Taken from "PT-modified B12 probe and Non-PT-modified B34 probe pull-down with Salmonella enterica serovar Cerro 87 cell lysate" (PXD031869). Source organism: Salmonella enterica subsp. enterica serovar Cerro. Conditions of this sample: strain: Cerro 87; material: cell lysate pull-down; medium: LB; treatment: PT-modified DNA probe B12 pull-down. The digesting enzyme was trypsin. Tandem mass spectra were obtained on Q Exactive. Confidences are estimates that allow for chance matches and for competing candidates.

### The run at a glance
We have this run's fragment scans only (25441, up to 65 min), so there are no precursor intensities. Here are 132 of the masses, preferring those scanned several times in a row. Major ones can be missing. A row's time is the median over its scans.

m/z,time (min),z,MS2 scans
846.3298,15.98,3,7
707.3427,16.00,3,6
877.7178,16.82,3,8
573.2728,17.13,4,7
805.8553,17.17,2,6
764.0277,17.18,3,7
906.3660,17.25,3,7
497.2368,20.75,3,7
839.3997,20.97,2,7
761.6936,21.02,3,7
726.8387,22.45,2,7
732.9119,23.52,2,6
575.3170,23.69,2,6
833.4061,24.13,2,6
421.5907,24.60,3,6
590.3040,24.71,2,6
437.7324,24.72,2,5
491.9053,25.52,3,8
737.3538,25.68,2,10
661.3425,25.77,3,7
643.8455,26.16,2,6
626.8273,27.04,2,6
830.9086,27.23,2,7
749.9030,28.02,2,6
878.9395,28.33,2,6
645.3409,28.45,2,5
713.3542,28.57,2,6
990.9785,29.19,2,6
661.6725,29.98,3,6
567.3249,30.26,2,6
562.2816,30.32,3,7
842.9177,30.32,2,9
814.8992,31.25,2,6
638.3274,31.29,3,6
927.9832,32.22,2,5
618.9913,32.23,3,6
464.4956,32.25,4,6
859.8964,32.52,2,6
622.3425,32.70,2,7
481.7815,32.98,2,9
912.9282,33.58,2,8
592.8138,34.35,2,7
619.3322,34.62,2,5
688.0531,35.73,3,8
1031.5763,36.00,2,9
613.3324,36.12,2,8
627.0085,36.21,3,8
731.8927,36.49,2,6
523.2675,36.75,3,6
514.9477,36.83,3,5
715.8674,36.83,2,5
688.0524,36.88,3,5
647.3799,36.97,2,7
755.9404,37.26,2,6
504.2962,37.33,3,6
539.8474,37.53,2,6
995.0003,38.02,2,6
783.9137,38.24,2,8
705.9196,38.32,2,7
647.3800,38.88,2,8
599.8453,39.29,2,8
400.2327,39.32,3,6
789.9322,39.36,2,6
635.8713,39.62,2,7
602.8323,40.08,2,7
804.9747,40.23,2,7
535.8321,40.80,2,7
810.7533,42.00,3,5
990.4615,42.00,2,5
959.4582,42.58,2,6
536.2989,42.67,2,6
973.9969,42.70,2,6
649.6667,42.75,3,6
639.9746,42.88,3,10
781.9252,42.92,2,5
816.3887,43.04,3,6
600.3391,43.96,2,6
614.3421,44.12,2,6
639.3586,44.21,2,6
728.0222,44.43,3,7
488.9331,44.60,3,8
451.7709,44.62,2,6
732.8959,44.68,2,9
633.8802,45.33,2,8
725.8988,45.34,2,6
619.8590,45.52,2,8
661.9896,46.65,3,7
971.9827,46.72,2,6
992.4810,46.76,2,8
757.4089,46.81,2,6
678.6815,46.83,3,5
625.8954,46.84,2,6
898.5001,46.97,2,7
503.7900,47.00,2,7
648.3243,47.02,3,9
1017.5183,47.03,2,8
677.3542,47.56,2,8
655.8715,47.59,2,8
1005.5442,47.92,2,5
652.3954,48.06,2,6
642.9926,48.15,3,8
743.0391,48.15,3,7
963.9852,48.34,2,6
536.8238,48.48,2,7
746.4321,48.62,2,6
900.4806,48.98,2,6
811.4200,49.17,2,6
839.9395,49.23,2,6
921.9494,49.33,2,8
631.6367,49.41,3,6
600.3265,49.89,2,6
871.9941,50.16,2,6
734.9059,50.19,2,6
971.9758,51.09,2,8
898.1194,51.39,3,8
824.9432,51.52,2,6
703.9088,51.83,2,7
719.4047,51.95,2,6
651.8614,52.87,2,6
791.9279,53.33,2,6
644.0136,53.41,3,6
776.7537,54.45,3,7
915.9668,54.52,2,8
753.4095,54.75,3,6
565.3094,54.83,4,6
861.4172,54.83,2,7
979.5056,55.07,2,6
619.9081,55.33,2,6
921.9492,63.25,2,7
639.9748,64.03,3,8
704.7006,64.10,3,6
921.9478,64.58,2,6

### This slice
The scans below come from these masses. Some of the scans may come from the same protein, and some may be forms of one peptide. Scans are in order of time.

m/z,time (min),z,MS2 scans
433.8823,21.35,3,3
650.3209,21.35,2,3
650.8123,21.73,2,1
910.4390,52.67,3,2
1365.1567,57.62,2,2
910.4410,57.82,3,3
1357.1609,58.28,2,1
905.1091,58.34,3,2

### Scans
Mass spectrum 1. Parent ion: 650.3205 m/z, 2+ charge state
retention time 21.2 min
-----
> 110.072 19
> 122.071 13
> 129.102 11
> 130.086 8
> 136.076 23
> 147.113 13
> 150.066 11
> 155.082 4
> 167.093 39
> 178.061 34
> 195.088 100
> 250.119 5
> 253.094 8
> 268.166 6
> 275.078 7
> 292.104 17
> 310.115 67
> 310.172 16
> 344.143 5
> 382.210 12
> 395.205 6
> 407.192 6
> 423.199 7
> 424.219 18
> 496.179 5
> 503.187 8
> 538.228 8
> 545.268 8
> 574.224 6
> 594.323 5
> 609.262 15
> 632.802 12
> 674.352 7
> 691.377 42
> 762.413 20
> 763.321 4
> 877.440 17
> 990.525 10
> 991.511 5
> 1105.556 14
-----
Match: GHDIDAPGLNYK
Probability correct: 0.99
Source protein: DNA topoisomerase 4 subunit A (parC, A0A2T9QBA7)
Fragment ions:
110.07: immonium H
129.10: y1-H2O
130.09: y1-NH3
136.08: immonium Y
147.11: y1
155.08: internal PG
167.09: a2
195.09: b2
253.09: internal HD
268.17: internal PGL
292.10: b3-H2O
310.12: b3
344.14: internal DID
382.21: internal PGLN
395.21: a4
407.19: y3-NH3
423.20: b4
424.22: y3
538.23: b5
545.27: internal PGLNY
594.32: y5
609.26: b6
674.35: y6-NH3
691.38: y6
762.41: y7
877.44: y8
990.53: y9
1105.56: y10

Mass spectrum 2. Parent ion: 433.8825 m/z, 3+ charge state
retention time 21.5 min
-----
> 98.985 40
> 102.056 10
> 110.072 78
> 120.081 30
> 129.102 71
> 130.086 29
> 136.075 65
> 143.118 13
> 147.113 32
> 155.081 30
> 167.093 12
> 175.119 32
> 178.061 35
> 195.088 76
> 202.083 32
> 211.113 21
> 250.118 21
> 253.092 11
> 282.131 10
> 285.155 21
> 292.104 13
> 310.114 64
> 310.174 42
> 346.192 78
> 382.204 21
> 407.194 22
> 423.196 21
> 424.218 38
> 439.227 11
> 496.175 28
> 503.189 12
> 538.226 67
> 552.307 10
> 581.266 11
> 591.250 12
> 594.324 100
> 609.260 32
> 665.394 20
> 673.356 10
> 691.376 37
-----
The same neutral mass as scan 1, at another charge and at about the same time. The peaks in common include scan 1's b3, b4, b5, b6, y1, y3, y5 and y6.
Match: GHDIDAPGLNYK
Probability correct: 0.99
Source protein: DNA topoisomerase 4 subunit A (parC, A0A2T9QBA7)
Fragment ions:
110.07: immonium H
129.10: y1-H2O
130.09: y1-NH3
136.08: immonium Y
147.11: y1
155.08: internal PG
167.09: a2
195.09: b2
253.09: internal HD
285.16: internal GLN
292.10: b3-H2O
310.11: b3
310.17: y2
346.19: y6²⁺
407.19: y3-NH3
423.20: b4
424.22: y3
439.23: y8²⁺
538.23: b5
581.27: a6
591.25: b6-H2O
594.32: y5
609.26: b6
691.38: y6

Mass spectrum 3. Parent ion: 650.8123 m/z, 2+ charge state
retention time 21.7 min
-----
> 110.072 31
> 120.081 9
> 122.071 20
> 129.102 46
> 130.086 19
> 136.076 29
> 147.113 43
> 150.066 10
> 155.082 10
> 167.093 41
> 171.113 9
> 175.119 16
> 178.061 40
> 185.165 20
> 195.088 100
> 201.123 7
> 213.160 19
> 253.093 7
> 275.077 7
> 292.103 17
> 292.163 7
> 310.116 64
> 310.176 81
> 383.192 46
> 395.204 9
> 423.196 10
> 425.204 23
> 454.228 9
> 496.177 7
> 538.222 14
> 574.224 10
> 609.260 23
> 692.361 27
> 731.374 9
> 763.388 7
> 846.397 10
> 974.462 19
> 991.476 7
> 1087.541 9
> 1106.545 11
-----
Against scan 1, this peptide measures about 0.98 Da heavier. The peaks in common include scan 1's b2, b3, b4, b5, b6 and y1. Moved by the same mass: that scan's y3 to 425.20, y6 to 692.36, y7 to 763.39, y10 to 1106.55.
Match: GHDIDAPGLN(deam)YK
Probability correct: 0.99
Source protein: DNA topoisomerase 4 subunit A (parC, A0A2T9QBA7)
Fragment ions:
110.07: immonium H
129.10: y1-H2O
130.09: y1-NH3
136.08: immonium Y
147.11: y1
155.08: internal PG
167.09: a2
171.11: internal GL
195.09: b2
253.09: internal HD
292.10: b3-H2O
292.16: y2-H2O
310.12: b3
310.18: y2
383.19: internal PGLN(deam)
395.20: a4
423.20: b4
425.20: y3
538.22: b5
609.26: b6
692.36: y6
763.39: y7
1106.55: y10

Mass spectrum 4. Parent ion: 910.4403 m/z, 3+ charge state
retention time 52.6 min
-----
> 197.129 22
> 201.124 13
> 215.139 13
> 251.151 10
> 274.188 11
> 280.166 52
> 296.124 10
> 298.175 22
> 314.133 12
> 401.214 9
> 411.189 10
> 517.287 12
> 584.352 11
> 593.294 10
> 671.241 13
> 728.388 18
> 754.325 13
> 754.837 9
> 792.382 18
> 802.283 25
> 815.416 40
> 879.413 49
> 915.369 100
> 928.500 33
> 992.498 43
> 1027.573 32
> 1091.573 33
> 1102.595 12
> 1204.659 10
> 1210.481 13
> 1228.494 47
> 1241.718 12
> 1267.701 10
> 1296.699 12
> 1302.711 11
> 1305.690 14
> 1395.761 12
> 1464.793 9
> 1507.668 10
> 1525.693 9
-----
Match: AMSEHDMLPSEPVTIVLSQM(ox)GWVR
Probability correct: 0.99
Source protein: DNA topoisomerase 4 subunit A (parC, A0A2T9QBA7)
Fragment ions:
197.13: internal PV
201.12: internal VT
215.14: internal TI
274.19: y2
280.17: internal LPS-H2O
296.12: internal PSE-H2O
298.18: internal LPS
314.13: internal PSE
411.19: internal PSEP
517.29: y4
671.24: b6
728.39: y6-CH4SO
754.33: b14-H2O²⁺
792.38: y6
802.28: b7
815.42: y7-CH4SO
879.41: y7
915.37: b8
928.50: y8-CH4SO
992.50: y8
1027.57: y9-CH4SO
1091.57: y9
1204.66: y10
1210.48: b11-H2O
1228.49: b11
1305.69: y11
1507.67: b14-H2O

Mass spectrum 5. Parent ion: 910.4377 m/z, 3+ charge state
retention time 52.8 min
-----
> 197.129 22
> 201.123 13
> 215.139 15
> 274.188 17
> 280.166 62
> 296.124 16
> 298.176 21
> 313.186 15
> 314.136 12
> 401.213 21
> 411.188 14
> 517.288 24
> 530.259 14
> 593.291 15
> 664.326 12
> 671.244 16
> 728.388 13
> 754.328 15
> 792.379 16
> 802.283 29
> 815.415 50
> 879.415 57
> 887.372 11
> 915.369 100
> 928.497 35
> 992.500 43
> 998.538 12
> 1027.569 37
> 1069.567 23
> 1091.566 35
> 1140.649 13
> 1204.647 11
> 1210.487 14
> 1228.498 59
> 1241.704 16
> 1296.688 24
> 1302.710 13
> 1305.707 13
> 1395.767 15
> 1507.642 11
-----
The same precursor as scan 4 and at about the same time. Recurring here: that scan's y2, y4, y6, y7, y8, y9, y10 and y11.
Match: AMSEHDMLPSEPVTIVLSQM(ox)GWVR
Probability correct: 0.99
Source protein: DNA topoisomerase 4 subunit A (parC, A0A2T9QBA7)
Fragment ions:
197.13: internal PV
201.12: internal VT
215.14: internal TI
274.19: y2
280.17: internal LPS-H2O
296.12: internal PSE-H2O
298.18: internal LPS
314.14: internal PSE
411.19: internal PSEP
517.29: y4
664.33: y5
671.24: b6
728.39: y6-CH4SO
754.33: b14-H2O²⁺
792.38: y6
802.28: b7
815.42: y7-CH4SO
879.42: y7
887.37: a8
915.37: b8
928.50: y8-CH4SO
992.50: y8
1027.57: y9-CH4SO
1091.57: y9
1140.65: y10-CH4SO
1204.65: y10
1210.49: b11-H2O
1228.50: b11
1241.70: y11-CH4SO
1305.71: y11
1507.64: b14-H2O

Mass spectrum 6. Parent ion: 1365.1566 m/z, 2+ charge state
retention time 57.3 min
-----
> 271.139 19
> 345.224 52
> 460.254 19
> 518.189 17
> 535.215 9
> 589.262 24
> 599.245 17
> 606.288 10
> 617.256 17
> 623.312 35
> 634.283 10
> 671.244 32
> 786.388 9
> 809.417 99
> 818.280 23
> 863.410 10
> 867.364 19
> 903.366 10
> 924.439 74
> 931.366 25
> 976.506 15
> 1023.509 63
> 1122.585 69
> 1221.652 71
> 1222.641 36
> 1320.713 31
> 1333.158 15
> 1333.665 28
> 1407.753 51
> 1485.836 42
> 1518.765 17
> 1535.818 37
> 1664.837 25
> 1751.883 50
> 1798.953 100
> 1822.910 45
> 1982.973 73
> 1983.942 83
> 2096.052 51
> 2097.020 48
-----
Match: AMSEHDM(ox)LPSEPVTIVLSQMGWVR
Probability correct: 0.90
Source protein: DNA topoisomerase 4 subunit A (parC, A0A2T9QBA7)
Fragment ions:
671.24: b6
818.28: b7
863.41: y7
867.36: b8-CH4SO
903.37: a8
931.37: b8
976.51: y8
1333.16: p-CH4SO²⁺
1333.67: p-CH4SO²⁺ 13C
1485.84: y13
1798.95: y16

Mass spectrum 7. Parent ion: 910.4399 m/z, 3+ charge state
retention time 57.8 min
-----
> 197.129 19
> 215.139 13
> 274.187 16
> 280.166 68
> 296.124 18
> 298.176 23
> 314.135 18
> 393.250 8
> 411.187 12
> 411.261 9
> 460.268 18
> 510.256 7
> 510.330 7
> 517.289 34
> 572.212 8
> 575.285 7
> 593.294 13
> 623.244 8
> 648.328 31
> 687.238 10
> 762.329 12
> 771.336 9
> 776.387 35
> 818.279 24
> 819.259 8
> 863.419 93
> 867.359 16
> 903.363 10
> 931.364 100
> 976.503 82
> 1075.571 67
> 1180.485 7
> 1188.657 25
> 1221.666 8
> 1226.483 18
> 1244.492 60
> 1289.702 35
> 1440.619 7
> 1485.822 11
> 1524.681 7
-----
The same neutral mass as scan 6, at another charge. A modification may sit on another residue here, which would move the fragments between the two sites. Recurring here: scan 6's b7, b8, y7, y8 and y13.
Match: AM(ox)SEHDMLPSEPVTIVLSQMGWVR
Probability correct: 0.98
Source protein: DNA topoisomerase 4 subunit A (parC, A0A2T9QBA7)
Fragment ions:
197.13: internal PV
215.14: internal TI
274.19: y2
280.17: internal LPS-H2O
296.12: internal PSE-H2O
298.18: internal LPS
314.14: internal PSE
411.19: internal PSEP
411.26: internal PVTI
460.27: y3
510.26: internal PSEPV
510.33: internal PVTIV
517.29: y4
572.21: b5
623.24: b6-CH4SO
648.33: y5
687.24: b6
762.33: b14-H2O²⁺
771.34: b14²⁺
776.39: y6
818.28: b7
863.42: y7
931.36: b8
976.50: y8
1075.57: y9
1188.66: y10
1226.48: b11-H2O
1244.49: b11
1289.70: y11
1440.62: b13
1485.82: y13

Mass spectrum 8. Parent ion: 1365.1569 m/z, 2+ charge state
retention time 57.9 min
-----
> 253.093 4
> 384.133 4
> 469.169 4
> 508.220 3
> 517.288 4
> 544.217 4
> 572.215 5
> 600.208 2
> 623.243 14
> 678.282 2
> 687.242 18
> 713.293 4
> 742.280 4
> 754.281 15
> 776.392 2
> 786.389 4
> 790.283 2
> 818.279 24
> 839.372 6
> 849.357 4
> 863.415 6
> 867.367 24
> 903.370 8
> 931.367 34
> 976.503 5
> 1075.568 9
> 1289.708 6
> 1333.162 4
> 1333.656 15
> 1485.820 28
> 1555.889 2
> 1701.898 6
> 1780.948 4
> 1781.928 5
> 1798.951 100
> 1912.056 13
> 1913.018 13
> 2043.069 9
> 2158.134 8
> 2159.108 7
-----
The same precursor as scan 6. A modification may sit on another residue here, which would move the fragments between the two sites. Recurring here: that scan's b7, b8, y7, y8, y13 and y16.
Match: AM(ox)SEHDMLPSEPVTIVLSQMGWVR
Probability correct: 0.99
Source protein: DNA topoisomerase 4 subunit A (parC, A0A2T9QBA7)
Fragment ions:
253.09: internal HD
384.13: internal HDM
469.17: internal SEHD
517.29: y4
544.22: a5
572.22: b5
623.24: b6-CH4SO
687.24: b6
754.28: b7-CH4SO
776.39: y6
790.28: a7
818.28: b7
863.42: y7
867.37: b8-CH4SO
903.37: a8
931.37: b8
976.50: y8
1075.57: y9
1289.71: y11
1333.16: p-CH4SO²⁺
1485.82: y13
1701.90: y15
1780.95: y16-H2O
1781.93: y16-NH3
1798.95: y16
1912.06: y17
2043.07: y18
2158.13: y19

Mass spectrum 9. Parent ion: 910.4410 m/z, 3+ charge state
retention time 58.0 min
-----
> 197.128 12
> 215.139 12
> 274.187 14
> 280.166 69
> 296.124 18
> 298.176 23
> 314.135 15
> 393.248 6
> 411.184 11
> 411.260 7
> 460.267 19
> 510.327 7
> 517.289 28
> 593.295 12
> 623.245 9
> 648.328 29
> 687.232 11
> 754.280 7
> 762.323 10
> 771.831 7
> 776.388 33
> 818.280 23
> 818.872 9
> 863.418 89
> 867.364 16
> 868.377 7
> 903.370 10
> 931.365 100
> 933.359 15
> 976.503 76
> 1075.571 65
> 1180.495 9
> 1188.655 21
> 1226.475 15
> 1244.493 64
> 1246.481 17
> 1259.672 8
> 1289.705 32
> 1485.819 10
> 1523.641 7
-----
The same neutral mass as scan 8, at another charge and at about the same time. The peaks in common include scan 8's b8, y4, y6, y7, y8, y9, y11 and y13.
Match: AM(ox)SEHDMLPSEPVTIVLSQMGWVR
Probability correct: 0.80
Alternative assignments: AMSEHDM(ox)LPSEPVTIVLSQMGWVR (0.20)
These differ only in where the modification sits.
Source protein: DNA topoisomerase 4 subunit A (parC, A0A2T9QBA7)
Fragment ions for the leading candidate:
197.13: internal PV
215.14: internal TI
274.19: y2
280.17: internal LPS-H2O
296.12: internal PSE-H2O
298.18: internal LPS
314.14: internal PSE
411.26: internal PVTI
460.27: y3
510.33: internal PVTIV
517.29: y4
623.25: b6-CH4SO
648.33: y5
754.28: b7-CH4SO
762.32: b14-H2O²⁺
776.39: y6
818.28: b7
818.87: b15-H2O²⁺
863.42: y7
867.36: b8-CH4SO
903.37: a8
931.37: b8
976.50: y8
1075.57: y9
1180.50: b11-CH4SO
1188.66: y10
1226.48: b11-H2O
1244.49: b11
1289.71: y11
1485.82: y13
1523.64: b14-H2O

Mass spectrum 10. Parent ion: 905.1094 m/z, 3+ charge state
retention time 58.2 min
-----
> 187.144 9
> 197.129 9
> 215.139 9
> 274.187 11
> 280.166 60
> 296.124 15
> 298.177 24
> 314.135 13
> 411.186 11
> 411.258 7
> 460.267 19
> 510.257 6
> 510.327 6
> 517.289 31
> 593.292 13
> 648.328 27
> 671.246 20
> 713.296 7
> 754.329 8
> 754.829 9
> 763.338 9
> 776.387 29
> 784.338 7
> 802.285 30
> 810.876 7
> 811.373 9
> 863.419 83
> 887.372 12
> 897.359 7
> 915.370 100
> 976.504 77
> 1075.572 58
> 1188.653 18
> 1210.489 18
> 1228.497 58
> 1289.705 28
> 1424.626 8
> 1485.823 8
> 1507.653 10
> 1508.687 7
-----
Compared with scan 5, this peptide measures about 15.98 Da lighter. Shared peaks include scan 5's b6, b7, b8, b11, y2 and y4. Moved by the same mass: scan 5's y5 to 648.33, y6 to 776.39, y7 to 863.42, y8 to 976.50, y9 to 1075.57.
Match: AMSEHDMLPSEPVTIVLSQMGWVR
Probability correct: 0.99
Source protein: DNA topoisomerase 4 subunit A (parC, A0A2T9QBA7)
Fragment ions:
187.14: internal TI-CO
197.13: internal PV
215.14: internal TI
274.19: y2
280.17: internal LPS-H2O
296.12: internal PSE-H2O
298.18: internal LPS
314.14: internal PSE
411.19: internal PSEP
411.26: internal PVTI
460.27: y3
510.26: internal PSEPV
510.33: internal PVTIV
517.29: y4
648.33: y5
671.25: b6
754.33: b14-H2O²⁺
754.83: b14-H2O²⁺ 13C
763.34: b14²⁺
776.39: y6
802.29: b7
810.88: b15-H2O²⁺
811.37: b15-H2O²⁺ 13C
863.42: y7
887.37: a8
897.36: b8-H2O
915.37: b8
976.50: y8
1075.57: y9
1188.65: y10
1210.49: b11-H2O
1228.50: b11
1289.71: y11
1424.63: b13
1485.82: y13
1507.65: b14-H2O

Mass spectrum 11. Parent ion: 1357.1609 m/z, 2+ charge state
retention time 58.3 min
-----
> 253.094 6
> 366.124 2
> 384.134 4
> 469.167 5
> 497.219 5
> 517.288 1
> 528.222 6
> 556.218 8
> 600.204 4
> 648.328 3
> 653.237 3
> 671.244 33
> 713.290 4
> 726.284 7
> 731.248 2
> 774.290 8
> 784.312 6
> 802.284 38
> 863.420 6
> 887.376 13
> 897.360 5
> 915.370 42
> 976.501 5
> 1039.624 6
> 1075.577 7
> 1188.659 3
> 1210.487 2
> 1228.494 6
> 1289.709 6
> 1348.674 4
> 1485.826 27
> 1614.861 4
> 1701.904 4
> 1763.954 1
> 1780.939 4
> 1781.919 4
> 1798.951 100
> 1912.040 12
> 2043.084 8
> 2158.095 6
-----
The same neutral mass as scan 10, in a different charge state and at about the same time. The peaks in common include scan 10's y4, y5, y7, y8, y9, y10, y11 and y13.
Match: AMSEHDMLPSEPVTIVLSQMGWVR
Probability correct: 0.99
Source protein: DNA topoisomerase 4 subunit A (parC, A0A2T9QBA7)
Fragment ions:
253.09: internal HD
384.13: internal HDM
469.17: internal SEHD
497.22: internal HDML
517.29: y4
528.22: a5
556.22: b5
648.33: y5
653.24: b6-H2O
671.24: b6
774.29: a7
802.28: b7
863.42: y7
887.38: a8
897.36: b8-H2O
915.37: b8
976.50: y8
1075.58: y9
1188.66: y10
1210.49: b11-H2O
1228.49: b11
1289.71: y11
1485.83: y13
1614.86: y14
1701.90: y15
1780.94: y16-H2O
1781.92: y16-NH3
1798.95: y16
1912.04: y17
2043.08: y18
2158.10: y19

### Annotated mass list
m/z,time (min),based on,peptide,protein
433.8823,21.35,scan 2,GHDIDAPGLNYK,parC
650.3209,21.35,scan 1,GHDIDAPGLNYK,parC
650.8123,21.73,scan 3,GHDIDAPGLN(deam)YK,parC
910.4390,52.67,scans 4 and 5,AMSEHDMLPSEPVTIVLSQM(ox)GWVR,parC
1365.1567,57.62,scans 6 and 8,AM(ox)SEHDMLPSEPVTIVLSQMGWVR,parC
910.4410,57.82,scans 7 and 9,AM(ox)SEHDMLPSEPVTIVLSQMGWVR,parC
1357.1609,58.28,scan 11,AMSEHDMLPSEPVTIVLSQMGWVR,parC
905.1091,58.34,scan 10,AMSEHDMLPSEPVTIVLSQMGWVR,parC

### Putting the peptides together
- Scans 1, 2, 3, 4, 5, 6, 7, 8, 9, 10 and 11: 2 peptides of DNA topoisomerase 4 subunit A (parC, A0A2T9QBA7). These scans cover residues 488-511 and 515-526 of its 752 residues.